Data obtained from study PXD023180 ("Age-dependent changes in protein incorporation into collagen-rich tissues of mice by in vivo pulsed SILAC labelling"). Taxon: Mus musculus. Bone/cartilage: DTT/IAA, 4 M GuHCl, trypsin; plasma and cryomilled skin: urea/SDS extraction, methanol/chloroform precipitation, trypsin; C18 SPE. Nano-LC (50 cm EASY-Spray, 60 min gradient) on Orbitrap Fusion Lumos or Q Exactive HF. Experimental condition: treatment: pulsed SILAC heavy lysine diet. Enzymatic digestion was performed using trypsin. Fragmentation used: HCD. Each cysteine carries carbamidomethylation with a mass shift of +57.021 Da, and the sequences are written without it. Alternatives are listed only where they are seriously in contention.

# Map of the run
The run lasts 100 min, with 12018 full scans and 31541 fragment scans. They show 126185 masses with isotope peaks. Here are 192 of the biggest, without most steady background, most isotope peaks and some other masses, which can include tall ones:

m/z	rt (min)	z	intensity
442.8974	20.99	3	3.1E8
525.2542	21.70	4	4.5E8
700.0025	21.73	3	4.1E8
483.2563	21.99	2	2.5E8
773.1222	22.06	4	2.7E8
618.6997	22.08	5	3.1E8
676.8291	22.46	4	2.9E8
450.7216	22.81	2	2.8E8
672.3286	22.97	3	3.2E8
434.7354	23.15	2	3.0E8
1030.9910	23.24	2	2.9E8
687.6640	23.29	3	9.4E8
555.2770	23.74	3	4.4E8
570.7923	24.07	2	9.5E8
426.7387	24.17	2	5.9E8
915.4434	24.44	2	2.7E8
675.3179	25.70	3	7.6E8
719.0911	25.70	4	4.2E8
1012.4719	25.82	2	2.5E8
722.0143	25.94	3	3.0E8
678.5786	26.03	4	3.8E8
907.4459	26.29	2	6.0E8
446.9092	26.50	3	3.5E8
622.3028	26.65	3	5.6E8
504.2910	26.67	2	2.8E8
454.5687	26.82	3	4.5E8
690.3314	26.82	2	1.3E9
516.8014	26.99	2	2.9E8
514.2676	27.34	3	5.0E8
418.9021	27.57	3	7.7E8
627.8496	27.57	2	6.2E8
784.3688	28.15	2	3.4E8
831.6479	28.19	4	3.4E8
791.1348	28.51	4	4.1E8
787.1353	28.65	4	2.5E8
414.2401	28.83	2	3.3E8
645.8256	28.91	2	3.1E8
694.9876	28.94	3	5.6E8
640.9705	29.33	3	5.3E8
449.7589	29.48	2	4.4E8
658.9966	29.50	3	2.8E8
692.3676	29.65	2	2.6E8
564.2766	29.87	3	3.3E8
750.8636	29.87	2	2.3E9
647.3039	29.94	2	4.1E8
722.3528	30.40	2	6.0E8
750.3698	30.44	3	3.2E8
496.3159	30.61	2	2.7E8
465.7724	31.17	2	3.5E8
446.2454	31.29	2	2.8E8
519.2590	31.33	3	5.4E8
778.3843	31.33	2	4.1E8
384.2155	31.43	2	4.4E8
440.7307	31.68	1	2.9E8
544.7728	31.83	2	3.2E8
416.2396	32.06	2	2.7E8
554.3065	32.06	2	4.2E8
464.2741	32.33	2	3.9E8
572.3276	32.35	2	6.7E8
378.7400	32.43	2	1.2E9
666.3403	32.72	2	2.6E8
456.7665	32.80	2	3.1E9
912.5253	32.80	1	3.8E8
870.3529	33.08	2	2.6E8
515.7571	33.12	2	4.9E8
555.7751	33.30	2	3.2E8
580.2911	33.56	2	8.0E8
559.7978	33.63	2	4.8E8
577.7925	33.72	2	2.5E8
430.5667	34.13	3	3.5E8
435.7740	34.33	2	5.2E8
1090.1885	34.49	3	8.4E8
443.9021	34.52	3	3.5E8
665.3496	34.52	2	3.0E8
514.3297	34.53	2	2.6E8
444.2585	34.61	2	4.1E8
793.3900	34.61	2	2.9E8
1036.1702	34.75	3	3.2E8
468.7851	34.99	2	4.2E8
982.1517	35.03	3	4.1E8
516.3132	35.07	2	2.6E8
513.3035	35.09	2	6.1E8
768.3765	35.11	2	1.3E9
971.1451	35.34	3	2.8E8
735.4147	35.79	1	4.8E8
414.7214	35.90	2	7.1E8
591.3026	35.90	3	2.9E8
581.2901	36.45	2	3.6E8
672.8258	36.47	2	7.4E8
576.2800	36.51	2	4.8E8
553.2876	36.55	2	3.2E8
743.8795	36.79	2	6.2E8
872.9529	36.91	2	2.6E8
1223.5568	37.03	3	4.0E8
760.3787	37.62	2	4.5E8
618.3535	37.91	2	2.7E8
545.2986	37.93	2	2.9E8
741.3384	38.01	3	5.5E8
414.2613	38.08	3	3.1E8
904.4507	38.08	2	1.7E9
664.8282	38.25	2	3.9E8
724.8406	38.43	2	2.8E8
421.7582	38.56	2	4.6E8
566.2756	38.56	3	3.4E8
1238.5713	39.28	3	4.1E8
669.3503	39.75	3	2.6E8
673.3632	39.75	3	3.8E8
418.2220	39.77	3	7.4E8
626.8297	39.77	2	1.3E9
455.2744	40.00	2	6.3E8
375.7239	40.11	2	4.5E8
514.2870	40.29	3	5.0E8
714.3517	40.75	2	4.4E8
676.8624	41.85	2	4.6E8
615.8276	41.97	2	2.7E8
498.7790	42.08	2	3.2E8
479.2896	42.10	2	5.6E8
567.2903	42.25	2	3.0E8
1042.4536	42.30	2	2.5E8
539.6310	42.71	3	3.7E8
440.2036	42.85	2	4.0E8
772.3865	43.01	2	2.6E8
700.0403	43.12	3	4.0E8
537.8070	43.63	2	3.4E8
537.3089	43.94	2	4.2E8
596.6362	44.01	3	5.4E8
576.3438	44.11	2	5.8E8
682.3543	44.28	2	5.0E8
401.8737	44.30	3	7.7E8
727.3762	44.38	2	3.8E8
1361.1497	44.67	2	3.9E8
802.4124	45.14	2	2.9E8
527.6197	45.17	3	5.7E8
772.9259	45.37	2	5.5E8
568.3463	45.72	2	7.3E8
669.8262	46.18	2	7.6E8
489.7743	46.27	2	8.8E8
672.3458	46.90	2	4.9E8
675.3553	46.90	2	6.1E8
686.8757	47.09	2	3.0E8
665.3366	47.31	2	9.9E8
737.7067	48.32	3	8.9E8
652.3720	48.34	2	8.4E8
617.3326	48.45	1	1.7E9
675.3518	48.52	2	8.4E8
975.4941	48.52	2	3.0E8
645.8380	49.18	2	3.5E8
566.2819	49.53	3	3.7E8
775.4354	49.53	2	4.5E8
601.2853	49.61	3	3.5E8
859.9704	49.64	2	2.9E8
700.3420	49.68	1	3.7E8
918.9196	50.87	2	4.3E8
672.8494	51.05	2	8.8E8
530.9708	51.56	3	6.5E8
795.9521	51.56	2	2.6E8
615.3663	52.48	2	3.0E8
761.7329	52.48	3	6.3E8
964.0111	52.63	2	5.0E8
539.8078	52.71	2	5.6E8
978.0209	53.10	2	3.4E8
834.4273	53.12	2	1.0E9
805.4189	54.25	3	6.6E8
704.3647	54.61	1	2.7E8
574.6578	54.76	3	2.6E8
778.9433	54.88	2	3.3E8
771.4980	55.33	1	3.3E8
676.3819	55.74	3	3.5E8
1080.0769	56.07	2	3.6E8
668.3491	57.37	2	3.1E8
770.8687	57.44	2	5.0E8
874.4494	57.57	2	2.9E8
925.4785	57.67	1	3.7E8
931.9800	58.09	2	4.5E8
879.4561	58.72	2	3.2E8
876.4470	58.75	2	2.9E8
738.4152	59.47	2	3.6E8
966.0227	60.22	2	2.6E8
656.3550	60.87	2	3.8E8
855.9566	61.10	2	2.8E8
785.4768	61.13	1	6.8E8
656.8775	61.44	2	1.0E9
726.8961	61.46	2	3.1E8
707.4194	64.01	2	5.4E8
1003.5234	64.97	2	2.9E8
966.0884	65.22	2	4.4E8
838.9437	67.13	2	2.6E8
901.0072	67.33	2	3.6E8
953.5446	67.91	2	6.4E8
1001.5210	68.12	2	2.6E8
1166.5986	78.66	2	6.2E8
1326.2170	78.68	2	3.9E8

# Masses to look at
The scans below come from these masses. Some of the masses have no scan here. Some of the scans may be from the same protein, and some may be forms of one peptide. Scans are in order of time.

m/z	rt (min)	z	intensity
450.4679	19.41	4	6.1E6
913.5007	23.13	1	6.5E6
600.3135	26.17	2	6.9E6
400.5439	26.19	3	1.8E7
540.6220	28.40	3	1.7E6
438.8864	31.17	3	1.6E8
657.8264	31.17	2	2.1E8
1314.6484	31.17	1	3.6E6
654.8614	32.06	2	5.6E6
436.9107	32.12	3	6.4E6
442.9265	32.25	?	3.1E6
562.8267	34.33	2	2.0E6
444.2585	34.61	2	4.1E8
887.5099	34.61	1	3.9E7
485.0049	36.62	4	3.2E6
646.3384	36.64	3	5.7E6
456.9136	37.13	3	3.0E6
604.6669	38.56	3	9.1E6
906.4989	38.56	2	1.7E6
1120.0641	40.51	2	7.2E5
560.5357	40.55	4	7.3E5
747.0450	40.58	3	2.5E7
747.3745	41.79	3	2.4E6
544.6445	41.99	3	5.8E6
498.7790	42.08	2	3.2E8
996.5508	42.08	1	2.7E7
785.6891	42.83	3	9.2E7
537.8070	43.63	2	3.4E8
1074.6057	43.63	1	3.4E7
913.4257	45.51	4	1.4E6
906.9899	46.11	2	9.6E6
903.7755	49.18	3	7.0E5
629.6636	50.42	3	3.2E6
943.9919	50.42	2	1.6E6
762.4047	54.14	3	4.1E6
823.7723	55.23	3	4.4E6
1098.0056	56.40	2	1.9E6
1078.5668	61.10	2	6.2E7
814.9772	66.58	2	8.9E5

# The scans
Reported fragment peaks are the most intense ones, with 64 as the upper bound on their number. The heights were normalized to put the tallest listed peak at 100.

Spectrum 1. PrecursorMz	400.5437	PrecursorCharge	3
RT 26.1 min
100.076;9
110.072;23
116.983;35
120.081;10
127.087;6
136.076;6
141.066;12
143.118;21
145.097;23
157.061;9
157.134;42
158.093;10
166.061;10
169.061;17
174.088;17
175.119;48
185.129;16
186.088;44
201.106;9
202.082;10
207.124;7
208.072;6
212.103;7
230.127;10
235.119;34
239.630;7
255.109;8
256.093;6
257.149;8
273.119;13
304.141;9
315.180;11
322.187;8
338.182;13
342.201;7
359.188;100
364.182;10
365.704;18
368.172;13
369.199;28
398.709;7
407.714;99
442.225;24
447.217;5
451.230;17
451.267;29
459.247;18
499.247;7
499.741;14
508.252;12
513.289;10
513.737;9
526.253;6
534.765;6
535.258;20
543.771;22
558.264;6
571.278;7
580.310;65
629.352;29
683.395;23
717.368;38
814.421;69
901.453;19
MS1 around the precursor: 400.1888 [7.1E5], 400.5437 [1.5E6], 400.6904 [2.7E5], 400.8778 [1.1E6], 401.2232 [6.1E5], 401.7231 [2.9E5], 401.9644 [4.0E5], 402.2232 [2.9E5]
Peptide call: IANSPHELYR
Reliability: 99%
Source protein: Collagen alpha-2(VI) chain (Col6a2, Q02788)
Interpreted peaks: Imm-H = 110.072, Imm-Y = 136.076, a2 = 157.134, y1-NH3 = 158.093, internal NS-CO = 174.088, y1 = 175.119, b2 = 185.129, internal AN = 186.088, internal NS = 202.082, internal PH-CO = 207.124, internal PH = 235.119, internal ANS-H2O = 255.109, internal ANS = 273.119, y2 = 338.182, y5(2+) = 359.188, y6-H2O(2+) = 398.709, y6(2+) = 407.714, y7-H2O(2+) = 442.225, y7(2+) = 451.230, y3 = 451.267, y8-H2O(2+) = 499.247, y8-NH3(2+) = 499.741, y8(2+) = 508.252, y9-H2O(2+) = 534.765, y9-NH3(2+) = 535.258, y9(2+) = 543.771, y4 = 580.310, y5 = 717.368, y6 = 814.421, y7 = 901.453

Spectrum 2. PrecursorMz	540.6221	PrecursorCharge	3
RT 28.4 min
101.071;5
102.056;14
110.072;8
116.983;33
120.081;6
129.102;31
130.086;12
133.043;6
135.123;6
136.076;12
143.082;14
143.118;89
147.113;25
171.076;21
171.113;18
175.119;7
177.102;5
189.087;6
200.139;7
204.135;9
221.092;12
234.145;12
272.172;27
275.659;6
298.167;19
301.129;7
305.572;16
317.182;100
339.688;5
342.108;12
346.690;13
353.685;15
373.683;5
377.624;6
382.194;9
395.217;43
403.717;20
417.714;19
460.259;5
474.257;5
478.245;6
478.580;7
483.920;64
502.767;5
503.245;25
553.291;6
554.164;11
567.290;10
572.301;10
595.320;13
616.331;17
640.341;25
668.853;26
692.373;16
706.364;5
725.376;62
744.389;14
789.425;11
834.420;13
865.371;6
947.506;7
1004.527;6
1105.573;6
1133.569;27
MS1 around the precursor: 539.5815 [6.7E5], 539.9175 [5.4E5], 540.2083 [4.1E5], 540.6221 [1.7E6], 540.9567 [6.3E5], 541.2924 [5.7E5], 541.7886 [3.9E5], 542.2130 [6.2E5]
Peptide call: none found

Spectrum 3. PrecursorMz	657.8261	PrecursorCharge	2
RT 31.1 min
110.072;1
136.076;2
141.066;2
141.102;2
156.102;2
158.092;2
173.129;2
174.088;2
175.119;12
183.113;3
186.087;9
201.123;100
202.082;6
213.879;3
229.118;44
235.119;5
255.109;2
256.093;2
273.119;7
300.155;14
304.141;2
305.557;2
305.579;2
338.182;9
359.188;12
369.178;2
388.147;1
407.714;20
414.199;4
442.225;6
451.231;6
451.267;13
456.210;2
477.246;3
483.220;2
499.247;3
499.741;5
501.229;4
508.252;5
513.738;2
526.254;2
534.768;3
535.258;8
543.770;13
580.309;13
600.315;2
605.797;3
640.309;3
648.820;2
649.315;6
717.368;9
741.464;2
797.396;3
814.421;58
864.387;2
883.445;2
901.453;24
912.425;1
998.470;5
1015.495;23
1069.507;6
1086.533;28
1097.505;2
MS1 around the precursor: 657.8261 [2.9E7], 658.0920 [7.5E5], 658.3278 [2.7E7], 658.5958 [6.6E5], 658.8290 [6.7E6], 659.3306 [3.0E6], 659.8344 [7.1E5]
Relative to scan 1, the neutral mass is about 115.03 Da heavier. Shared peaks include that scan's y5, y5(2+), y6, y6(2+), y7, y7(2+), y8(2+) and y9(2+). Shifted by that mass: that scan's b2 to 300.155 (b3 here).
Peptide call: DIANSPHELYR
Reliability: 99%
Source protein: Collagen alpha-2(VI) chain (Col6a2, Q02788)
Interpreted peaks: Imm-H = 110.072, Imm-Y = 136.076, y1-NH3 = 158.092, internal NS-CO = 174.088, y1 = 175.119, internal AN = 186.087, a2 = 201.123, internal NS = 202.082, b2 = 229.118, internal PH = 235.119, internal ANS-H2O = 255.109, internal ANS = 273.119, b3 = 300.155, y2 = 338.182, y5(2+) = 359.188, y6(2+) = 407.714, b4 = 414.199, y7-H2O(2+) = 442.225, y7(2+) = 451.231, y3 = 451.267, internal PHEL = 477.246, b5-H2O = 483.220, y8-H2O(2+) = 499.247, y8-NH3(2+) = 499.741, b5 = 501.229, y8(2+) = 508.252, y9-H2O(2+) = 534.768, y9-NH3(2+) = 535.258, y9(2+) = 543.770, y4 = 580.309, y10(2+) = 600.315, internal PHELY = 640.309, p-H2O(2+) = 648.820, p-NH3(2+) = 649.315, y5 = 717.368, y6-NH3 = 797.396, y6 = 814.421, b8 = 864.387, y7-H2O = 883.445, y7 = 901.453, y8-NH3 = 998.470, y8 = 1015.495, y9-NH3 = 1069.507, y9 = 1086.533

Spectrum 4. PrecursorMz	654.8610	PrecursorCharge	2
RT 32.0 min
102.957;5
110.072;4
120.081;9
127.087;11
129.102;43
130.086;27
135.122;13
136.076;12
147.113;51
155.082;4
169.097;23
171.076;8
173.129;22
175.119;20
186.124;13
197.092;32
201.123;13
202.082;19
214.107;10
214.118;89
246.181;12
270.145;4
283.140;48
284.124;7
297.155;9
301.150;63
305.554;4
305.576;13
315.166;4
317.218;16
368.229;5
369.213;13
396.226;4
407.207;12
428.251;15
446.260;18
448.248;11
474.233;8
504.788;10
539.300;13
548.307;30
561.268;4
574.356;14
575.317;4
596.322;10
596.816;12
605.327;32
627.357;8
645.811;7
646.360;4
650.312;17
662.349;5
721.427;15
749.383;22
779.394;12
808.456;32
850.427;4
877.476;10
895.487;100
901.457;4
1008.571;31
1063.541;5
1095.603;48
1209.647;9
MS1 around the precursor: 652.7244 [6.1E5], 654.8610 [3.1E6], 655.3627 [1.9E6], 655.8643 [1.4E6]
Peptide call: VNSLSSFKEAVK
Reliability: 99%
Source protein: Collagen alpha-2(VI) chain (Col6a2, Q02788)
Interpreted peaks: Imm-F = 120.081, y1-H2O = 129.102, y1-NH3 = 130.086, y1 = 147.113, internal SL-CO = 173.129, a2 = 186.124, b2-NH3 = 197.092, internal SL = 201.123, internal NS = 202.082, b2 = 214.118, y2 = 246.181, b3-H2O = 283.140, b3-NH3 = 284.124, internal NSL-H2O = 297.155, b3 = 301.150, internal NSL = 315.166, y3 = 317.218, b4-H2O = 396.226, y4-H2O = 428.251, y4 = 446.260, y8(2+) = 448.248, y9(2+) = 504.788, y10-H2O(2+) = 539.300, y10(2+) = 548.307, y5 = 574.356, y11-H2O(2+) = 596.322, y11-NH3(2+) = 596.816, y11(2+) = 605.327, y6 = 721.427, y7 = 808.456, y8-H2O = 877.476, y8 = 895.487, y9 = 1008.571, b10 = 1063.541, y10 = 1095.603, y11 = 1209.647

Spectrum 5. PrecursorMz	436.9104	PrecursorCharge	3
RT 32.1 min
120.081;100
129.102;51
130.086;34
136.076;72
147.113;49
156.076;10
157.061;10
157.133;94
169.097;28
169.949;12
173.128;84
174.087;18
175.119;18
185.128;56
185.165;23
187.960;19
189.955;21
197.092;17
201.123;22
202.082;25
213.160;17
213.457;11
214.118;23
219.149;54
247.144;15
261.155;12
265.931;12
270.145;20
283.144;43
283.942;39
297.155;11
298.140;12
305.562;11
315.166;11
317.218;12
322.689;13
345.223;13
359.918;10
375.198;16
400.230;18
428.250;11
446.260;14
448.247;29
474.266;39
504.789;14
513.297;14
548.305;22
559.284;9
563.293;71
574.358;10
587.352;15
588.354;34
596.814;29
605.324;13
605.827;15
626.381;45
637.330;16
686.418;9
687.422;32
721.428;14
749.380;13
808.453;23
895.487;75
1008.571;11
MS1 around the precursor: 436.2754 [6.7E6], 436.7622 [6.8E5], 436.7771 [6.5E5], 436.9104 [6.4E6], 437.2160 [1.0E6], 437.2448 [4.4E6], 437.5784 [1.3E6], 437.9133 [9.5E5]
The same neutral mass as scan 4, at another charge and at about the same time. The peaks in common include scan 4's y6, y7, y8, y8(2+), y9, y9(2+), y10(2+) and y11(2+).
Peptide call: VNSLSSFKEAVK
Reliability: 99%
Source protein: Collagen alpha-2(VI) chain (Col6a2, Q02788)
Interpreted peaks: Imm-F = 120.081, y1-H2O = 129.102, y1-NH3 = 130.086, y1 = 147.113, b2-NH3 = 197.092, b2 = 214.118, internal NSL-H2O = 297.155, internal NSL = 315.166, y3 = 317.218, y4-H2O = 428.250, y4 = 446.260, y8(2+) = 448.247, y9(2+) = 504.789, y10(2+) = 548.305, y5 = 574.358, y11-NH3(2+) = 596.814, y11(2+) = 605.324, y11(2+) 13C = 605.827, y6 = 721.428, y7 = 808.453, y8 = 895.487, y9 = 1008.571

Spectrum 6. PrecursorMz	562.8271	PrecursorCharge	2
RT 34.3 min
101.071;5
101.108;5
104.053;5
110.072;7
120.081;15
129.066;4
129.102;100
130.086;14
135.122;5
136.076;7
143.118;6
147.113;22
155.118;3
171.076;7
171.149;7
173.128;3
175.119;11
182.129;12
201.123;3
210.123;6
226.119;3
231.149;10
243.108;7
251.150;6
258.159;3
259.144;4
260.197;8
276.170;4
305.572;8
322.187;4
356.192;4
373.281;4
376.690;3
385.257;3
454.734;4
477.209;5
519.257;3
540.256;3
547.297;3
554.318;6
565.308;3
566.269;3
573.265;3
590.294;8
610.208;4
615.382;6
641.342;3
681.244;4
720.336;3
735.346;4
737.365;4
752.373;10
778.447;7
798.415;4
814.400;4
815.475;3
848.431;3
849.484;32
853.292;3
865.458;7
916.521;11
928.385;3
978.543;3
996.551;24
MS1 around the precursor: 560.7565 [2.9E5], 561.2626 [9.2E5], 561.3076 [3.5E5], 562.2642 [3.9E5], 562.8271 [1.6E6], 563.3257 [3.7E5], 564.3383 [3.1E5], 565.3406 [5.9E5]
Peptide call: KFAYNQLIK
Reliability: 99%
Source protein: Collagen alpha-2(VI) chain (Col6a2, Q02788)
Interpreted peaks: Imm-Q = 101.071, a1 = 101.108, Imm-F = 120.081, y1-H2O = 129.102, y1-NH3 = 130.086, Imm-Y = 136.076, y1 = 147.113, b2-H2O = 258.159, b2-NH3 = 259.144, y2 = 260.197, b2 = 276.170, internal NQL = 356.192, y3 = 373.281, b6(2+) = 376.690, internal AYNQ = 477.209, internal YNQL = 519.257, p-NH3(2+) = 554.318, y5 = 615.382, b6-NH3 = 735.346, b6 = 752.373, y6 = 778.447, b7-NH3 = 848.431, y7 = 849.484, b7 = 865.458, b8 = 978.543, y8 = 996.551

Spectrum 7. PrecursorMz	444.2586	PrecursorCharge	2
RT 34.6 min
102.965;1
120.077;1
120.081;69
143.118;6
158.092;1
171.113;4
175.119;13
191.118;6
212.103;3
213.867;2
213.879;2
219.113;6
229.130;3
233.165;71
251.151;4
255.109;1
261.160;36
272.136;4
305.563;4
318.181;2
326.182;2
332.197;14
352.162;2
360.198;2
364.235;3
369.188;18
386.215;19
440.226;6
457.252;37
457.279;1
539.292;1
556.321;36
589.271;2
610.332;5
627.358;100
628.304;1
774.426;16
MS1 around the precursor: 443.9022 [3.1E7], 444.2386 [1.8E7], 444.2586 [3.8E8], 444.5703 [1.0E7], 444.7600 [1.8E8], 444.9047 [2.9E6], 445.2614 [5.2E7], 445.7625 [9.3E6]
Peptide call: LFAVAPNR
Reliability: 99%
Source protein: Collagen alpha-2(VI) chain (Col6a2, Q02788)
Interpreted peaks: Imm-F = 120.081, internal AV-CO = 143.118, y1-NH3 = 158.092, internal AV = 171.113, y1 = 175.119, internal FA-CO = 191.118, internal PN = 212.103, internal FA = 219.113, y4(2+) = 229.130, a2 = 233.165, b2 = 261.160, y2-NH3 = 272.136, internal FAV = 318.181, b3 = 332.197, y3-NH3 = 369.188, y3 = 386.215, y4-NH3 = 440.226, y4 = 457.252, y5-NH3 = 539.292, y5 = 556.321, y6-NH3 = 610.332, y6 = 627.358, y7 = 774.426

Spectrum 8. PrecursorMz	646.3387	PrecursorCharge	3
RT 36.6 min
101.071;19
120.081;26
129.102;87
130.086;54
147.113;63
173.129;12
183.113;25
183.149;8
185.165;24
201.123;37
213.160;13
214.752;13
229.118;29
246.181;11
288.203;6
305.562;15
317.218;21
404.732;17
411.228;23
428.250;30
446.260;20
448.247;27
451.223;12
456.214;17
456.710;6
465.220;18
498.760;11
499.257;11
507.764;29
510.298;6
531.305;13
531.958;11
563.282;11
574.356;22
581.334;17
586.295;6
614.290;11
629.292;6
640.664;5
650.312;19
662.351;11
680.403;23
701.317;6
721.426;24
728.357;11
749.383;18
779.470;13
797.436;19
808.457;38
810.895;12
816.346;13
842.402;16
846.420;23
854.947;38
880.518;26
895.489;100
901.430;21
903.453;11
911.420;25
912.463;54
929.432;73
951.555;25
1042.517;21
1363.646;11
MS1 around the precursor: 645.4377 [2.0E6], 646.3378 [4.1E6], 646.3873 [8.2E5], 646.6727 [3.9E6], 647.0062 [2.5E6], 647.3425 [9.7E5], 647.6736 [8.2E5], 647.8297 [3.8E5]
Against scan 5, the neutral mass is about 628.28 Da heavier. The peaks in common include scan 5's y1, y3, y4, y5, y6, y7, y8 and y8(2+). Moved by the same mass: scan 5's b2 to 842.402 (b7 here).
Peptide call: LDDERVNSLSSFKEAVK
Reliability: 99%
Source protein: Collagen alpha-2(VI) chain (Col6a2, Q02788)
Interpreted peaks: Imm-F = 120.081, y1-H2O = 129.102, y1-NH3 = 130.086, y1 = 147.113, a2 = 201.123, b2 = 229.118, y2 = 246.181, y3 = 317.218, y7(2+) = 404.732, y4-H2O = 428.250, y4 = 446.260, y8(2+) = 448.247, b8-H2O(2+) = 456.214, b8-NH3(2+) = 456.710, b8(2+) = 465.220, internal ERVN = 499.257, y14(3+) = 531.958, y5 = 574.356, b5 = 629.292, p-NH3(3+) = 640.664, y6 = 721.426, b6 = 728.357, y14(2+) = 797.436, y7 = 808.457, b14(2+) = 810.895, b7 = 842.402, b15(2+) = 846.420, y15(2+) = 854.947, y8 = 895.489, a8 = 901.430, y16-H2O(2+) = 903.453, b8-H2O = 911.420, y16(2+) = 912.463, b8 = 929.432, b9 = 1042.517, b12 = 1363.646

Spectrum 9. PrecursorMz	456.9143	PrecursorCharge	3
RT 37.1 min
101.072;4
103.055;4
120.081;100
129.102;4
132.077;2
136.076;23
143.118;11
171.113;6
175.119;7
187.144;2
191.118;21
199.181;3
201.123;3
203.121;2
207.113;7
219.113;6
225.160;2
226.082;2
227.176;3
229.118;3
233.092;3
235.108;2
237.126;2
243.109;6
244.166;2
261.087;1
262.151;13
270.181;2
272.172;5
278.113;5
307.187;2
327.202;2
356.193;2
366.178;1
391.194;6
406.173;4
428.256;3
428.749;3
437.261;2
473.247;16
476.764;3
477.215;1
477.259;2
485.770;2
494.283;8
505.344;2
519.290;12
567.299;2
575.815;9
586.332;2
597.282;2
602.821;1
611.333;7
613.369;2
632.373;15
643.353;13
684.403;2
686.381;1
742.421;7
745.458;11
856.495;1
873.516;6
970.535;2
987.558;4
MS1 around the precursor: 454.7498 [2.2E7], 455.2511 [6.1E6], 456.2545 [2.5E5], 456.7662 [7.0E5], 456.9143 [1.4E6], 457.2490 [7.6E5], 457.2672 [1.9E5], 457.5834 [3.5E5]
Peptide call: FAYNQLIKESR
Reliability: 99%
Source protein: Collagen alpha-2(VI) chain (Col6a2, Q02788)
Interpreted peaks: Imm-Q = 101.072, Imm-F = 120.081, Imm-Y = 136.076, y1 = 175.119, a2 = 191.118, internal LI-CO = 199.181, internal AY-CO = 207.113, b2 = 219.113, internal LI = 227.176, internal AY = 235.108, internal NQ = 243.109, y2 = 262.151, internal YN = 278.113, internal NQL = 356.193, y3 = 391.194, internal YNQ = 406.173, y7-H2O(2+) = 428.256, y7-NH3(2+) = 428.749, y7(2+) = 437.261, internal AYNQ = 477.215, y8-NH3(2+) = 485.770, y8(2+) = 494.283, y4 = 519.290, y9-NH3(2+) = 567.299, y9(2+) = 575.815, y10-NH3(2+) = 602.821, y10(2+) = 611.333, y5 = 632.373, y6 = 745.458, y7-NH3 = 856.495, y7 = 873.516, y8-NH3 = 970.535, y8 = 987.558

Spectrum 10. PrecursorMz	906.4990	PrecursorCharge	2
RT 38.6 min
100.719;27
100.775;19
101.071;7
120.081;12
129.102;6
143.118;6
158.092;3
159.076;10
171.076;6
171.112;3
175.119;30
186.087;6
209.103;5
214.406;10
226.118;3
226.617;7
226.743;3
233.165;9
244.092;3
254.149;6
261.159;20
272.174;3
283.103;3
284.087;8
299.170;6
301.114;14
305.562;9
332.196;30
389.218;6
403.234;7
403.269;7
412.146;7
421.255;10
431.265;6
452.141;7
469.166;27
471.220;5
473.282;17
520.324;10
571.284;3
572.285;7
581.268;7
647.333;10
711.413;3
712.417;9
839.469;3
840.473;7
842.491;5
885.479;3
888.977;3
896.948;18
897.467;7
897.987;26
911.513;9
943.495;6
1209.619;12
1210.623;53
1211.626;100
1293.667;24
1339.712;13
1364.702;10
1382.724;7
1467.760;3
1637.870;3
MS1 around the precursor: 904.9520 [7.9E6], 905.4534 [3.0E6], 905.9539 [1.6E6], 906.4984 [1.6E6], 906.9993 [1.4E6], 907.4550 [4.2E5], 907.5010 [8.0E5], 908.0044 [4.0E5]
Relative to scan 7, the neutral mass is about 924.48 Da heavier. Recurring here: that scan's b2, b3 and y1.
Peptide call: LFAVAPNRNLNEQGLR
Reliability: 99%
Source protein: Collagen alpha-2(VI) chain (Col6a2, Q02788)
Interpreted peaks: Imm-Q = 101.071, Imm-F = 120.081, y1-NH3 = 158.092, y1 = 175.119, a2 = 233.165, b2 = 261.159, internal QGL = 299.170, b3 = 332.196, internal FAVA = 389.218, a4 = 403.269, b4 = 431.265, internal NLNE = 471.220, y4 = 473.282, y11-NH3(2+) = 647.333, p-NH3(2+) = 897.987, y8 = 943.495, y11-NH3 = 1293.667, b12 = 1339.712, y12-NH3 = 1364.702, b13 = 1467.760, b15 = 1637.870

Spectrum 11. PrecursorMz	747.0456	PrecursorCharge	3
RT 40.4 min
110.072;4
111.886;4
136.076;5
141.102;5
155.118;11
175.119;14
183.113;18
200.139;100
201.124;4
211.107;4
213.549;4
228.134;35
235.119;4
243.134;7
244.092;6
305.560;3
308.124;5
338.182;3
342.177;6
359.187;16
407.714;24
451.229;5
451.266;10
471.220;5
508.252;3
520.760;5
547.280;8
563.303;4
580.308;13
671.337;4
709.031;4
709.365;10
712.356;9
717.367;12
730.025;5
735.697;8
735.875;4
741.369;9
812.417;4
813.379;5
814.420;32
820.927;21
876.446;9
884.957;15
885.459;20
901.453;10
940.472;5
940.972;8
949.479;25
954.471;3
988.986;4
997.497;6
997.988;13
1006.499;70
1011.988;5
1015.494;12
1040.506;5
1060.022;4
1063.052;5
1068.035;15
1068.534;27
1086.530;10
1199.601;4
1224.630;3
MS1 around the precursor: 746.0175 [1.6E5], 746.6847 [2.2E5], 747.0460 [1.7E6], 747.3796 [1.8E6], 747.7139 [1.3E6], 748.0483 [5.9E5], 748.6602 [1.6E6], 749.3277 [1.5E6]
Compared with scan 3, this peptide measures about 924.48 Da heavier. Shared peaks include that scan's y5(2+), y6, y6(2+), y7, y7(2+), y8, y8(2+) and y9. Moved by the same mass: that scan's b3 to 1224.630 (b11 here).
Peptide call: NLNEQGLRDIANSPHELYR
Reliability: 99%
Source protein: Collagen alpha-2(VI) chain (Col6a2, Q02788)
Interpreted peaks: Imm-H = 110.072, Imm-Y = 136.076, y1 = 175.119, a2 = 200.139, b2-NH3 = 211.107, b2 = 228.134, internal PH = 235.119, internal EL = 243.134, internal NE = 244.092, y2 = 338.182, b3 = 342.177, y5(2+) = 359.187, y6(2+) = 407.714, y7(2+) = 451.229, y3 = 451.266, b4 = 471.220, y8(2+) = 508.252, b9(2+) = 520.760, y4 = 580.308, y17(3+) = 671.337, y18(3+) = 709.031, y18(3+) 13C = 709.365, y5 = 717.367, y12(2+) = 735.875, p-NH3(3+) = 741.369, y14-NH3(2+) = 812.417, y6 = 814.420, y14(2+) = 820.927, y15-NH3(2+) = 876.446, y15(2+) = 884.957, y15(2+) 13C = 885.459, y7 = 901.453, y16-H2O(2+) = 940.472, y16-NH3(2+) = 940.972, y16(2+) = 949.479, y17-NH3(2+) = 997.988, y17(2+) = 1006.499, y8 = 1015.494, b9 = 1040.506, y9 = 1086.530, b11 = 1224.630

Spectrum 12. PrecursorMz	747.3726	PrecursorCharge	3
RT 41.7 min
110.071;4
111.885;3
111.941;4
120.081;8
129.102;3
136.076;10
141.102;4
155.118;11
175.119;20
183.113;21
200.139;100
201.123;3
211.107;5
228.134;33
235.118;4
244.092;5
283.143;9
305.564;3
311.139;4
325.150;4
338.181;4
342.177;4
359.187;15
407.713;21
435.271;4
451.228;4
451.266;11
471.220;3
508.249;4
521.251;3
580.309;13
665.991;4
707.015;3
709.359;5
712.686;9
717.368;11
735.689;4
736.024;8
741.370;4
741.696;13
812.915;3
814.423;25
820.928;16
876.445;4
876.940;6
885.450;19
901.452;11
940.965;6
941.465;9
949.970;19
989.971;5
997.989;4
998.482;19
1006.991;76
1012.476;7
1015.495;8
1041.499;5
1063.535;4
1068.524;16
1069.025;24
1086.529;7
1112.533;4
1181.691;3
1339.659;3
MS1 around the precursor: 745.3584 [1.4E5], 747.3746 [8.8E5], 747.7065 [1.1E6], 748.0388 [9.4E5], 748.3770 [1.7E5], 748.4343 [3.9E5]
Compared with scan 11, this peptide measures about 0.98 Da heavier. The peaks in common include that scan's y6, y6(2+), y7, y7(2+), y8, y8(2+), y9 and y14(2+). Moved by the same mass, divided by the ion's charge: that scan's b9 to 1041.499, b9(2+) to 521.251, y15(2+) to 885.450, y16(2+) to 949.970, y17(2+) to 1006.991.
Peptide call: NLNEQ[Deamidated]GLRDIANSPHELYR
Reliability: 98%
Source protein: Collagen alpha-2(VI) chain (Col6a2, Q02788)
Interpreted peaks: Imm-H = 110.071, Imm-Y = 136.076, y1 = 175.119, a2 = 200.139, b2-NH3 = 211.107, b2 = 228.134, internal PH = 235.118, internal NE = 244.092, b3-NH3 = 325.150, y2 = 338.181, b3 = 342.177, y5(2+) = 359.187, y6(2+) = 407.713, y7(2+) = 451.228, y3 = 451.266, b4 = 471.220, y8(2+) = 508.249, b9(2+) = 521.251, y4 = 580.309, y18(3+) = 709.359, y5 = 717.368, p-H2O(3+) = 741.370, p-NH3(3+) = 741.696, y6 = 814.423, y14(2+) = 820.928, y15-H2O(2+) = 876.445, y15-NH3(2+) = 876.940, y15(2+) = 885.450, y7 = 901.452, y16-H2O(2+) = 940.965, y16-NH3(2+) = 941.465, y16(2+) = 949.970, y17-H2O(2+) = 997.989, y17(2+) = 1006.991, y8 = 1015.495, b9 = 1041.499, y18(2+) = 1063.535, y9-H2O = 1068.524, y9 = 1086.529, b12 = 1339.659

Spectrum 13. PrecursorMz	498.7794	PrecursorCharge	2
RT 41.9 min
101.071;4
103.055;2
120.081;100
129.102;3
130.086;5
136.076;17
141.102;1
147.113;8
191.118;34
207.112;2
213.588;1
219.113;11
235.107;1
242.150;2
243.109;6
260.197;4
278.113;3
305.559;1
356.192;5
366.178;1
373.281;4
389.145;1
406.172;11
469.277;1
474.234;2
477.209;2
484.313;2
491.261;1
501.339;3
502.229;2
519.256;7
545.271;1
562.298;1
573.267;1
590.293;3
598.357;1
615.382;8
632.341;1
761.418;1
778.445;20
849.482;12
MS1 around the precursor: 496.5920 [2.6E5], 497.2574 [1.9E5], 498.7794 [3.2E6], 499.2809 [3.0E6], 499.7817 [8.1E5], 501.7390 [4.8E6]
Compared with scan 6, this peptide measures about 128.10 Da lighter. Shared peaks include scan 6's y1, y2, y3, y5, y6 and y7.
Peptide call: FAYNQLIK
Reliability: 99%
Source protein: Collagen alpha-2(VI) chain (Col6a2, Q02788)
Interpreted peaks: Imm-Q = 101.071, Imm-F = 120.081, y1-H2O = 129.102, y1-NH3 = 130.086, Imm-Y = 136.076, y1 = 147.113, a2 = 191.118, internal AY-CO = 207.112, b2 = 219.113, internal AY = 235.107, internal QL = 242.150, internal NQ = 243.109, y2 = 260.197, internal YN = 278.113, internal NQL = 356.192, y3 = 373.281, internal YNQ = 406.172, internal NQLI = 469.277, internal AYNQ = 477.209, y4-NH3 = 484.313, y4 = 501.339, internal YNQL = 519.256, y5-NH3 = 598.357, y5 = 615.382, y6-NH3 = 761.418, y6 = 778.445, y7 = 849.482

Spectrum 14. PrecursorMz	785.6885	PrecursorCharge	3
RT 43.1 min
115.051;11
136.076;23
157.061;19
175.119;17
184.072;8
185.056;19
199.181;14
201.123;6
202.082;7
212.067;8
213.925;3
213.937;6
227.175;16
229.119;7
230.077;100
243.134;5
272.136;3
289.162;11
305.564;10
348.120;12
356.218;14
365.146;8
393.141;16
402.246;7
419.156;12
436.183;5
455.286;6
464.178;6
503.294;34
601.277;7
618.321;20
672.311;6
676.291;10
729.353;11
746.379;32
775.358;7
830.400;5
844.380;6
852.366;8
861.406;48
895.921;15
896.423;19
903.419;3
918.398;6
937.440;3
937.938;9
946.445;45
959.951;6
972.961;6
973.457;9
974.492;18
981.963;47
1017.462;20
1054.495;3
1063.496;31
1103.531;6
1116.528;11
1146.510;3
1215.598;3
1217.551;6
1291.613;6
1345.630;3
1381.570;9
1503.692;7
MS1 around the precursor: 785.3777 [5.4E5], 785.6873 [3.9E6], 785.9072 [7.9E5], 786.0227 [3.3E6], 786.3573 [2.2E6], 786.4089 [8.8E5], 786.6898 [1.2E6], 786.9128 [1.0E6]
Peptide call: N[Deamidated]NYATMRPDSTEIDQDTINR
Reliability: 45%
Close rivals: NN[Deamidated]YATMRPDSTEIDQDTINR, 40%
The site of the modification is ambiguous.
Source protein: Collagen alpha-2(VI) chain (Col6a2, Q02788)
Interpreted peaks, assuming the first: Imm-Y = 136.076, y1 = 175.119, internal ID-CO = 201.123, a2 = 202.082, b2-H2O = 212.067, internal ID = 229.119, b2 = 230.077, internal EI = 243.134, y2-NH3 = 272.136, y2 = 289.162, a3 = 365.146, b3 = 393.141, y3 = 402.246, a4 = 436.183, b4 = 464.178, y4 = 503.294, y5 = 618.321, y6-NH3 = 729.353, y6 = 746.379, y14(2+) = 830.400, y7-NH3 = 844.380, b7 = 852.366, y7 = 861.406, y15(2+) = 895.921, y15(2+) 13C = 896.423, y16-H2O(2+) = 937.440, y16-NH3(2+) = 937.938, y16(2+) = 946.445, y17-H2O(2+) = 972.961, y17-NH3(2+) = 973.457, y8 = 974.492, y17(2+) = 981.963, y18-H2O(2+) = 1054.495, y18(2+) = 1063.496, y9 = 1103.531, y11 = 1291.613, b12 = 1381.570, y13 = 1503.692

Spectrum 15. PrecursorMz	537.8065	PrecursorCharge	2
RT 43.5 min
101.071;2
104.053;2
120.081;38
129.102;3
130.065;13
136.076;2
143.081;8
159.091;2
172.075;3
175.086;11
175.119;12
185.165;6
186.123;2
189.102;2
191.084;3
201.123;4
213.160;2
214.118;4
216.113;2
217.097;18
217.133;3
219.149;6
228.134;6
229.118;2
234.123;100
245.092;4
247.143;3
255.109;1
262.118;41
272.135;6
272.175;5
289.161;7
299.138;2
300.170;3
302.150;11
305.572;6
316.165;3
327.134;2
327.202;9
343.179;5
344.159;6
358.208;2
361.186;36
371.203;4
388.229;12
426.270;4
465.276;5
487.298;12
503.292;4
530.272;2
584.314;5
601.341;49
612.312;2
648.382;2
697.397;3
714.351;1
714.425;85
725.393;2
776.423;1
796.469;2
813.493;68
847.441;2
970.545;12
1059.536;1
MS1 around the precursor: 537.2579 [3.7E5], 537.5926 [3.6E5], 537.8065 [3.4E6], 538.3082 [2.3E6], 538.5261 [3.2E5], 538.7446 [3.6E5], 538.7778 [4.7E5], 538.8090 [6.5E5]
Peptide call: NFVINVVNR
Reliability: 99%
Source protein: Collagen alpha-2(VI) chain (Col6a2, Q02788)
Interpreted peaks: Imm-F = 120.081, y1 = 175.119, internal VI-CO = 185.165, internal NV-CO = 186.123, internal VI = 213.160, internal NV = 214.118, internal FV-CO = 219.149, internal IN = 228.134, a2 = 234.123, b2-NH3 = 245.092, internal FV = 247.143, b2 = 262.118, y2-NH3 = 272.135, y2 = 289.161, internal VIN = 327.202, b3-H2O = 343.179, b3-NH3 = 344.159, b3 = 361.186, y3-NH3 = 371.203, y3 = 388.229, internal VINV = 426.270, y4 = 487.298, y5-NH3 = 584.314, y5 = 601.341, y6-NH3 = 697.397, y6 = 714.425, y7-NH3 = 796.469, y7 = 813.493

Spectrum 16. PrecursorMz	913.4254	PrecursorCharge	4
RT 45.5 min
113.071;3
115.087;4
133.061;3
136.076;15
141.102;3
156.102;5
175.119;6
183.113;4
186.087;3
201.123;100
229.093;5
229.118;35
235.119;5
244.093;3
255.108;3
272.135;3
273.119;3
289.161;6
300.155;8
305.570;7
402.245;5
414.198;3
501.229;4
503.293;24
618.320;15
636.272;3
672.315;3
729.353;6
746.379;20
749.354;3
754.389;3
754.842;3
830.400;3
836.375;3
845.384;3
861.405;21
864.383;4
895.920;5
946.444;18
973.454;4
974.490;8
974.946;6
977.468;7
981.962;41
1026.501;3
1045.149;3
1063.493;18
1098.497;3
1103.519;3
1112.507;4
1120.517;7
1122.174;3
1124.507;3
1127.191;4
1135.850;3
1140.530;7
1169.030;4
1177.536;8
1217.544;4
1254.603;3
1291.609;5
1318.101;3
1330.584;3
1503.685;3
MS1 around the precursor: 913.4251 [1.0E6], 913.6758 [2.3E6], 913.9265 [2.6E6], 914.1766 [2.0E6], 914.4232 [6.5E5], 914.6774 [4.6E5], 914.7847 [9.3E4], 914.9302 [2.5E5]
Relative to scan 3, the neutral mass is about 2336.03 Da heavier. Shared peaks include scan 3's b2, b3, b4, b5, b8 and y1.
Peptide call: DIANSPHELYR[Deamidated]NNYATMRPDSTEIDQDTINR
Reliability: 98%
Source protein: Collagen alpha-2(VI) chain (Col6a2, Q02788)
Interpreted peaks: Imm-Y = 136.076, y1 = 175.119, internal AN = 186.087, a2 = 201.123, internal NN = 229.093, b2 = 229.118, internal PH = 235.119, internal DQ = 244.093, internal ANS-H2O = 255.108, y2-NH3 = 272.135, internal ANS = 273.119, y2 = 289.161, b3 = 300.155, y3 = 402.245, b4 = 414.198, b5 = 501.229, y4 = 503.293, y5 = 618.320, y6-NH3 = 729.353, y6 = 746.379, b13-NH3(2+) = 754.842, y14(2+) = 830.400, b14-NH3(2+) = 836.375, y7 = 861.405, b8 = 864.383, y15(2+) = 895.920, y16(2+) = 946.444, y17-NH3(2+) = 973.454, y8 = 974.490, b9 = 977.468, y17(2+) = 981.962, y18(2+) = 1063.493, y19(2+) = 1120.517, b10 = 1140.530, y20-NH3(2+) = 1169.030, y20(2+) = 1177.536, y11 = 1291.609, b23-NH3(2+) = 1330.584, y13 = 1503.685

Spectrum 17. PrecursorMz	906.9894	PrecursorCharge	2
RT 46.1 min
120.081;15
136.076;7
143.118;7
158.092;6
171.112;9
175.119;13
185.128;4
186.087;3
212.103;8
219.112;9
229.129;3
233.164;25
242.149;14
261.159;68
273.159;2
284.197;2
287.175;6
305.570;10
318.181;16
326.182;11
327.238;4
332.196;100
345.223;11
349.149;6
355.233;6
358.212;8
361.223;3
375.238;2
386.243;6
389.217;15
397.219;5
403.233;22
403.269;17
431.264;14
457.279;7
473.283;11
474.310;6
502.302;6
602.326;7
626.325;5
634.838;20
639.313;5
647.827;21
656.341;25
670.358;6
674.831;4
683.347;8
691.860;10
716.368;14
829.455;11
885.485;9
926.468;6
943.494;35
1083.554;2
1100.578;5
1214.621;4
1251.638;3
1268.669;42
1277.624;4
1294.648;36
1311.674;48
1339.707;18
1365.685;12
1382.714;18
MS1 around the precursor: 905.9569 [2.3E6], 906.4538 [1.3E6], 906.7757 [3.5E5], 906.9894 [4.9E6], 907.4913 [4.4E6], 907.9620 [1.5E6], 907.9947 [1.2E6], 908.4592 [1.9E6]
Relative to scan 10, this peptide measures about 0.98 Da heavier. Shared peaks include scan 10's b2, b3, b4, y1, y4 and y8.
Peptide call: LFAVAPNR[Deamidated]NLNEQGLR
Reliability: 90%
Source protein: Collagen alpha-2(VI) chain (Col6a2, Q02788)
Interpreted peaks: Imm-F = 120.081, internal AV-CO = 143.118, y1-NH3 = 158.092, internal AV = 171.112, y1 = 175.119, internal QG = 186.087, internal PN = 212.103, internal FA = 219.112, a2 = 233.164, internal AVA = 242.149, b2 = 261.159, internal FAV = 318.181, b3 = 332.196, y3 = 345.223, internal FAVA = 389.217, a4 = 403.269, b4 = 431.264, y4 = 473.283, a5 = 474.310, b5 = 502.302, y5 = 602.326, y11-NH3(2+) = 647.827, y11(2+) = 656.341, y12-NH3(2+) = 683.347, y12(2+) = 691.860, y6 = 716.368, y7 = 829.455, y8-NH3 = 926.468, y8 = 943.494, y9-NH3 = 1083.554, y9 = 1100.578, y10 = 1214.621, y11-NH3 = 1294.648, y11 = 1311.674, y12-NH3 = 1365.685, y12 = 1382.714

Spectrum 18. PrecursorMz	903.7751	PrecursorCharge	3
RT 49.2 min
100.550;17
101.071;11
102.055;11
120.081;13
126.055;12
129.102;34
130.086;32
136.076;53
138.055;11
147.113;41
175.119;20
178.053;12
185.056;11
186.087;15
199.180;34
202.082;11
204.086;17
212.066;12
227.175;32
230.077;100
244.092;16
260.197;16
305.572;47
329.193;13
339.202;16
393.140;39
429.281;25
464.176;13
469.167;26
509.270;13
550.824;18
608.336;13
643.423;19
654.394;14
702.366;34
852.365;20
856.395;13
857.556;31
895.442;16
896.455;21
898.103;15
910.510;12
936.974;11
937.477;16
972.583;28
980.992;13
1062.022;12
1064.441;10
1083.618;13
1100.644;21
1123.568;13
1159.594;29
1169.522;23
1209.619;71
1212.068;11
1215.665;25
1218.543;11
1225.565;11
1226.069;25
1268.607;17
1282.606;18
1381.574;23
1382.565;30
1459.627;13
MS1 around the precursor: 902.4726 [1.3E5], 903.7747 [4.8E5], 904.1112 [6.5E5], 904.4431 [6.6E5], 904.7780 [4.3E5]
Peptide call: N[Deamidated]NYATMRPDSTEIDQDTINRIIK
Reliability: 75%
Close rivals: NN[Deamidated]YATMRPDSTEIDQDTINRIIK, 25%
The site of the modification is ambiguous.
Source protein: Collagen alpha-2(VI) chain (Col6a2, Q02788)
Interpreted peaks, assuming the first: Imm-Q = 101.071, Imm-E = 102.055, y1-H2O = 129.102, y1-NH3 = 130.086, Imm-Y = 136.076, y1 = 147.113, internal II-CO = 199.180, a2 = 202.082, b2-H2O = 212.066, internal II = 227.175, b2 = 230.077, internal DQ = 244.092, y2 = 260.197, b3 = 393.140, y7(2+) = 429.281, b4 = 464.176, y9(2+) = 550.824, y10(2+) = 608.336, y5 = 643.423, b7 = 852.365, y7 = 857.556, p-NH3(3+) = 898.103, y8 = 972.583, b9 = 1064.441, y9-NH3 = 1083.618, y9 = 1100.644, y19(2+) = 1123.568, y10 = 1215.665, b21(2+) = 1225.565, b21(2+) 13C = 1226.069, b12 = 1381.574, b12 13C = 1382.565

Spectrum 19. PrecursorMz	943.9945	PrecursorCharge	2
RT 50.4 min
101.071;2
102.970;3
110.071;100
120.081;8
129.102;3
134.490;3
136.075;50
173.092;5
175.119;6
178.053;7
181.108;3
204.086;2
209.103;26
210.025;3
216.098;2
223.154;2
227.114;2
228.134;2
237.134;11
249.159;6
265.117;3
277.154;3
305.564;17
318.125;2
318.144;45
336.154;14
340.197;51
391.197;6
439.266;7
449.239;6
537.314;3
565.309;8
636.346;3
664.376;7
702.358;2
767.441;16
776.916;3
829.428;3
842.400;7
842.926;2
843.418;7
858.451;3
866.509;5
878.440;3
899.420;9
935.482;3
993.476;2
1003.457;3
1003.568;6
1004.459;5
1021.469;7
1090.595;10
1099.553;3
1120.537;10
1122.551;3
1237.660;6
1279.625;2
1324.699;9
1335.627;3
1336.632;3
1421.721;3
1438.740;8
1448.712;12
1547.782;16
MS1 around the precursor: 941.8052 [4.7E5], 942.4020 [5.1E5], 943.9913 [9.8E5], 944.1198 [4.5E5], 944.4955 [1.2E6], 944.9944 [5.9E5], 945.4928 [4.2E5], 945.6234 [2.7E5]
Peptide call: ATYLNSFSHVGTGIVHAI
Reliability: 99%
Source protein: Collagen alpha-2(VI) chain (Col6a2, Q02788)
Interpreted peaks: Imm-H = 110.071, Imm-F = 120.081, Imm-Y = 136.075, b2 = 173.092, internal HA-CO = 181.108, internal HA = 209.103, internal GTG = 216.098, internal LN = 228.134, internal HV = 237.134, internal YL-CO = 249.159, internal TY = 265.117, internal YL = 277.154, b3-H2O = 318.144, b3 = 336.154, y3 = 340.197, internal YLN = 391.197, y4 = 439.266, b4 = 449.239, y8 = 767.441, b16(2+) = 842.926, y9 = 866.509, b17(2+) = 878.440, p-NH3(2+) = 935.482, a9 = 993.476, b9-H2O = 1003.457, y10 = 1003.568, b9 = 1021.469, y11 = 1090.595, b10 = 1120.537, y12 = 1237.660, y13 = 1324.699, b13 = 1335.627, b13 13C = 1336.632, y14-NH3 = 1421.721, y14 = 1438.740, b14 = 1448.712, b15 = 1547.782

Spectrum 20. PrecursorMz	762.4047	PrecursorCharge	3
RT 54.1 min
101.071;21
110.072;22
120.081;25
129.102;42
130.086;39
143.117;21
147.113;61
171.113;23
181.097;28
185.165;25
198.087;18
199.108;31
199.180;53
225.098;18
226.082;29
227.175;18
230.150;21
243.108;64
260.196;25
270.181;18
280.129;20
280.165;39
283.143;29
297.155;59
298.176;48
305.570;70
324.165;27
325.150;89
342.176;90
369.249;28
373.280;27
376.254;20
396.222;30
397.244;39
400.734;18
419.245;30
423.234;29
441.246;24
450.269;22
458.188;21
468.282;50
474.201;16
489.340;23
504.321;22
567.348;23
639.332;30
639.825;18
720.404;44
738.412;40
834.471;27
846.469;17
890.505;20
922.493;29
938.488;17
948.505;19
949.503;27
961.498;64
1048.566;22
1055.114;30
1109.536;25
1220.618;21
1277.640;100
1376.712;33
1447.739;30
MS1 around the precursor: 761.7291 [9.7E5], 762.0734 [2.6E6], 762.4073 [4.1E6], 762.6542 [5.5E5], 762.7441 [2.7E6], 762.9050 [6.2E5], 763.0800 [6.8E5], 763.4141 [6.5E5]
Peptide call: QNVVPTVVAVGGDVDM[Oxidation]DVLTKI
Reliability: 90%
Source protein: Collagen alpha-2(VI) chain (Col6a2, Q02788)
Interpreted peaks: a1 = 101.071, b2-H2O = 225.098, b2-NH3 = 226.082, b2 = 243.108, y2 = 260.196, internal VVA = 270.181, internal VPT-H2O = 280.165, internal VPT = 298.176, b3-H2O = 324.165, b3-NH3 = 325.150, b3 = 342.176, internal VVAV = 369.249, internal VVPT = 397.244, b4-H2O = 423.234, b4 = 441.246, internal PTVVA = 468.282, internal PTVVAV = 567.348, b7-H2O = 720.404, b7 = 738.412, b9-H2O = 890.505

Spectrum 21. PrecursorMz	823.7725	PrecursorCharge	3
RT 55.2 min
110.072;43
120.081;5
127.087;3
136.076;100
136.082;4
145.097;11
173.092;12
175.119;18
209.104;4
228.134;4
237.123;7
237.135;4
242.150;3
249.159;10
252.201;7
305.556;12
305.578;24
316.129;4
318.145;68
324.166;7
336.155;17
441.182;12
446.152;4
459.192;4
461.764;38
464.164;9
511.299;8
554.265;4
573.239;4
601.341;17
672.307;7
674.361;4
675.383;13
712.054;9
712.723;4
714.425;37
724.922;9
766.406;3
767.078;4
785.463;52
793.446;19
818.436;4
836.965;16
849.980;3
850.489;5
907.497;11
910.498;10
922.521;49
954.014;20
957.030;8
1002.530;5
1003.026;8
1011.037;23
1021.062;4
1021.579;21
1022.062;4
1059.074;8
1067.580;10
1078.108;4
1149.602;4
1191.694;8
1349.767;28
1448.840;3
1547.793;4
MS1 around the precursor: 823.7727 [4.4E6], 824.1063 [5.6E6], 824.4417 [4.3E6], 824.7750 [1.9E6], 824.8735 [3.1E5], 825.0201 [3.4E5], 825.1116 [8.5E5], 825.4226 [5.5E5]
Compared with scan 19, this peptide measures about 582.32 Da heavier. Shared peaks include that scan's b2, b3 and b15. Moved by the same mass: that scan's y3 to 922.521 (y8 here), y8 to 1349.767 (y13 here), y9 to 1448.840 (y14 here).
Peptide call: ATYLNSFSHVGTGIVHAINNVVR
Reliability: 99%
Source protein: Collagen alpha-2(VI) chain (Col6a2, Q02788)
Interpreted peaks: Imm-H = 110.072, Imm-F = 120.081, Imm-Y = 136.076, a2 = 145.097, b2 = 173.092, y1 = 175.119, internal HA = 209.104, internal LN = 228.134, internal HV = 237.135, b3-H2O = 318.145, internal SHV = 324.166, b3 = 336.155, internal SFSH = 459.192, y8(2+) = 461.764, y9(2+) = 511.299, y5 = 601.341, y13(2+) = 675.383, y20(3+) = 712.054, y6 = 714.425, y14(2+) = 724.922, y21(3+) = 766.406, y7 = 785.463, y15(2+) = 793.446, y16(2+) = 836.965, y17(2+) = 910.498, y8 = 922.521, y18(2+) = 954.014, y19-NH3(2+) = 1002.530, y19-NH3(2+) 13C = 1003.026, y19(2+) = 1011.037, y20-NH3(2+) = 1059.074, y20(2+) = 1067.580, y11 = 1191.694, y13 = 1349.767, y14 = 1448.840, b15 = 1547.793

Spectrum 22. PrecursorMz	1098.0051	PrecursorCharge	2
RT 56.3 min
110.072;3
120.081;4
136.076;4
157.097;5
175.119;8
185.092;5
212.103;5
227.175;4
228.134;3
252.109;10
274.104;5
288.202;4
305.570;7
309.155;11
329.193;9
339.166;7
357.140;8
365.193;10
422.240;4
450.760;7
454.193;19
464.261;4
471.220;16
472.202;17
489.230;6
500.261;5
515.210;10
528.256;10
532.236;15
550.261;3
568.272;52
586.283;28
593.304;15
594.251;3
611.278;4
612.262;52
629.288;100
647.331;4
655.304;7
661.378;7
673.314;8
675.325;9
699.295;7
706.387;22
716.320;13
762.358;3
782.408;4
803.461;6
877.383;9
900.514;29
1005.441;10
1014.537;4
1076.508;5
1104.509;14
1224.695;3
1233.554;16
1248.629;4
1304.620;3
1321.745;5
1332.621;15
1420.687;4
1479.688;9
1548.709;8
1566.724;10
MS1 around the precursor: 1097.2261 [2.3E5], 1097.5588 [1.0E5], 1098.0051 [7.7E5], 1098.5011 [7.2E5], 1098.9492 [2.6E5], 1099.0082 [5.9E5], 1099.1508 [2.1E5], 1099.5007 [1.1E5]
Peptide call: YGGLHFSDQVEVFSPPGSDR[Deamidated]
Reliability: 90%
Source protein: Collagen alpha-2(VI) chain (Col6a2, Q02788)
Interpreted peaks: Imm-H = 110.072, Imm-F = 120.081, Imm-Y = 136.076, internal SP-CO = 157.097, internal SP = 185.092, internal QV = 228.134, y2-NH3 = 274.104, internal SPPG = 339.166, internal PGSD = 357.140, internal GGLH = 365.193, internal PPGSD = 454.193, internal DQVE = 472.202, a5 = 500.261, y5-NH3 = 515.210, b5 = 528.256, y5 = 532.236, y6-H2O = 611.278, y6-NH3 = 612.262, y6 = 629.288, a6 = 647.331, b6 = 675.325, y7-NH3 = 699.295, y7 = 716.320, b7 = 762.358, b8 = 877.383, b9 = 1005.441, a10 = 1076.508, b10 = 1104.509, b11 = 1233.554, a12 = 1304.620, b12 = 1332.621, b13 = 1479.688, b14-H2O = 1548.709, b14 = 1566.724

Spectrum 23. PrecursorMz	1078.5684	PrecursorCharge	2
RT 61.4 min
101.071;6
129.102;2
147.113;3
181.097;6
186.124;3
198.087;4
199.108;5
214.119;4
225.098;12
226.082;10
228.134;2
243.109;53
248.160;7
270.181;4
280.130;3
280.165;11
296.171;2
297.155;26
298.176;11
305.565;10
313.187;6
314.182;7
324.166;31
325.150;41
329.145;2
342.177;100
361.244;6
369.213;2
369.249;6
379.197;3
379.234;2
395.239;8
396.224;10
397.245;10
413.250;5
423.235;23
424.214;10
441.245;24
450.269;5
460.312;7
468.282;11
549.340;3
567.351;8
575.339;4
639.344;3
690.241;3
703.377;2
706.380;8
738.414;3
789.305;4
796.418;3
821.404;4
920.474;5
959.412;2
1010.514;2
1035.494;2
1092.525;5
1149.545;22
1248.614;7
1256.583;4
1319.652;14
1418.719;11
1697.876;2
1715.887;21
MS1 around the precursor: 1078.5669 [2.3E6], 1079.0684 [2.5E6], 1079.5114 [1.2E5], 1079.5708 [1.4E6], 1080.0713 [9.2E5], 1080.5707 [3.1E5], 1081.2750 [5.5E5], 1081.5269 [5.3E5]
Compared with scan 20, this peptide measures about 129.07 Da lighter. The peaks in common include scan 20's b2, b3, b4 and b7.
Peptide call: QNVVPTVVAVGGDVDMDVLTK
Reliability: 99%
Source protein: Collagen alpha-2(VI) chain (Col6a2, Q02788)
Interpreted peaks: a1 = 101.071, y1-H2O = 129.102, y1 = 147.113, internal PT-H2O = 181.097, internal NV-CO = 186.124, internal PT = 199.108, internal NV = 214.119, b2-H2O = 225.098, b2-NH3 = 226.082, internal AVG = 228.134, b2 = 243.109, y2 = 248.160, internal VVA = 270.181, internal VPT-H2O = 280.165, internal VPT = 298.176, internal NVV = 313.187, a3 = 314.182, b3-H2O = 324.166, b3-NH3 = 325.150, internal VGGD = 329.145, b3 = 342.177, y3 = 361.244, internal VVAV = 369.249, internal VVPT = 397.245, a4 = 413.250, b4-H2O = 423.235, b4-NH3 = 424.214, b4 = 441.245, y4 = 460.312, internal PTVVA = 468.282, internal PTVVAV = 567.351, y5 = 575.339, b6 = 639.344, y6 = 706.380, b7 = 738.414, y7 = 821.404, y8 = 920.474, y9 = 1035.494, y10 = 1092.525, y11 = 1149.545, y12 = 1248.614, y13 = 1319.652, y14 = 1418.719, y17-H2O = 1697.876, y17 = 1715.887

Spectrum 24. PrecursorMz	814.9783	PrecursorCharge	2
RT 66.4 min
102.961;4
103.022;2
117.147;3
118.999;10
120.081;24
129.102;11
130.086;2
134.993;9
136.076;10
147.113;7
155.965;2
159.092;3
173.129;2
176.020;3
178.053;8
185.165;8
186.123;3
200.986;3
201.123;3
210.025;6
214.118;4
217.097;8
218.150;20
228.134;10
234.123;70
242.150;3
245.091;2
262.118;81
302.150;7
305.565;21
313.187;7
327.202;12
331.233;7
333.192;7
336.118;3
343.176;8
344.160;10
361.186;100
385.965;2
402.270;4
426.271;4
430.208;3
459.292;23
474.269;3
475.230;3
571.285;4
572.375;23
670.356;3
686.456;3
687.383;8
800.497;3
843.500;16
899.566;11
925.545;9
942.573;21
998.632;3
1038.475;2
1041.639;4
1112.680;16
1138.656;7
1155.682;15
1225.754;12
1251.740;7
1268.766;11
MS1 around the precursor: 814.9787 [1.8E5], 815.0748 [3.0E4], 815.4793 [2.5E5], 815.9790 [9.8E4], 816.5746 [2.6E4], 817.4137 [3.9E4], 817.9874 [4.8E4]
Compared with scan 15, the neutral mass is about 554.34 Da heavier. The peaks in common include that scan's b2 and b3. Shifted by that mass: scan 15's y2 to 843.500 (y8 here), y3 to 942.573 (y9 here), y4 to 1041.639 (y10 here), y5 to 1155.682 (y11 here), y6 to 1268.766 (y12 here).
Peptide call: NFVINVVNR[Deamidated]LGAIAK
Reliability: 90%
Source protein: Collagen alpha-2(VI) chain (Col6a2, Q02788)
Interpreted peaks: Imm-F = 120.081, y1-H2O = 129.102, y1-NH3 = 130.086, y1 = 147.113, internal NV-CO = 186.123, y2-NH3 = 201.123, internal NV = 214.118, y2 = 218.150, internal IN = 228.134, a2 = 234.123, internal LGA = 242.150, b2-NH3 = 245.091, b2 = 262.118, internal NVV = 313.187, internal VIN = 327.202, y3 = 331.233, a3 = 333.192, b3-H2O = 343.176, b3-NH3 = 344.160, b3 = 361.186, y4 = 402.270, internal VINV = 426.271, y5 = 459.292, b4 = 474.269, b5-NH3 = 571.285, y6 = 572.375, b6-NH3 = 670.356, b6 = 687.383, y8 = 843.500, y9-NH3 = 925.545, y9 = 942.573, y10 = 1041.639, y11-NH3 = 1138.656, y11 = 1155.682, y12-NH3 = 1251.740, y12 = 1268.766

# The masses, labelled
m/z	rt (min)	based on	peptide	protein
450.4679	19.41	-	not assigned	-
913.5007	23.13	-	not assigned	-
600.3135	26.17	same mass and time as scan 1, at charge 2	IANSPHELYR	Col6a2
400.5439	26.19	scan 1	IANSPHELYR	Col6a2
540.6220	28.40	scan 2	not assigned	-
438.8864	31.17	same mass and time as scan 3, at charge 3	DIANSPHELYR	Col6a2
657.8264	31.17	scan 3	DIANSPHELYR	Col6a2
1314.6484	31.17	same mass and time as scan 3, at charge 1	DIANSPHELYR	Col6a2
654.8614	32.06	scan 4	VNSLSSFKEAVK	Col6a2
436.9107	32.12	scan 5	VNSLSSFKEAVK	Col6a2
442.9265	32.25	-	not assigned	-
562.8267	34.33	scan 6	KFAYNQLIK	Col6a2
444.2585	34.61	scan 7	LFAVAPNR	Col6a2
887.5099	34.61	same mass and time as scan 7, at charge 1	LFAVAPNR	Col6a2
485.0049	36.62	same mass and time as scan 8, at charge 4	LDDERVNSLSSFKEAVK	Col6a2
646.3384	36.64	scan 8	LDDERVNSLSSFKEAVK	Col6a2
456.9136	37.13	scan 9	FAYNQLIKESR	Col6a2
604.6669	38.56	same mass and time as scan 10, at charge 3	LFAVAPNRNLNEQGLR	Col6a2
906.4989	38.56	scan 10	LFAVAPNRNLNEQGLR	Col6a2
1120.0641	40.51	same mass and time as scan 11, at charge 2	NLNEQGLRDIANSPHELYR	Col6a2
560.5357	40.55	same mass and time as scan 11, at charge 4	NLNEQGLRDIANSPHELYR	Col6a2
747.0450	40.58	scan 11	NLNEQGLRDIANSPHELYR	Col6a2
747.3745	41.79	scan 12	NLNEQ[Deamidated]GLRDIANSPHELYR	Col6a2
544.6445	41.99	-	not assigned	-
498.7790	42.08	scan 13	FAYNQLIK	Col6a2
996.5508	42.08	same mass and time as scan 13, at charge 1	FAYNQLIK	Col6a2
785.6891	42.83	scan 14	N[Deamidated]NYATMRPDSTEIDQDTINR (site uncertain)	Col6a2
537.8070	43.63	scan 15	NFVINVVNR	Col6a2
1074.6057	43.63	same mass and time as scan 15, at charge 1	NFVINVVNR	Col6a2
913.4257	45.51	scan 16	DIANSPHELYR[Deamidated]NNYATMRPDSTEIDQDTINR	Col6a2
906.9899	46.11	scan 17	LFAVAPNR[Deamidated]NLNEQGLR	Col6a2
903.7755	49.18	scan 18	N[Deamidated]NYATMRPDSTEIDQDTINRIIK (site uncertain)	Col6a2
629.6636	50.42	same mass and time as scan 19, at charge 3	ATYLNSFSHVGTGIVHAI	Col6a2
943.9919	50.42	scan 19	ATYLNSFSHVGTGIVHAI	Col6a2
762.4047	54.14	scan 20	QNVVPTVVAVGGDVDM[Oxidation]DVLTKI	Col6a2
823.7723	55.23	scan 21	ATYLNSFSHVGTGIVHAINNVVR	Col6a2
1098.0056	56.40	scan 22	YGGLHFSDQVEVFSPPGSDR[Deamidated]	Col6a2
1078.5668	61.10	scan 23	QNVVPTVVAVGGDVDMDVLTK	Col6a2
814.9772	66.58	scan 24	NFVINVVNR[Deamidated]LGAIAK	Col6a2

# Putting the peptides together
- Scans 1, 3, 4, 5, 6, 7, 8, 9, 10, 11, 12, 13, 14, 15, 16, 17, 18, 19, 20, 21, 22, 23 and 24: 20 peptides of Collagen alpha-2(VI) chain (Col6a2, Q02788). These scans cover residues 111-130, 202-251, 651-665, 691-707, 723-734, 923-945 and 982-1003 of its 1034 residues.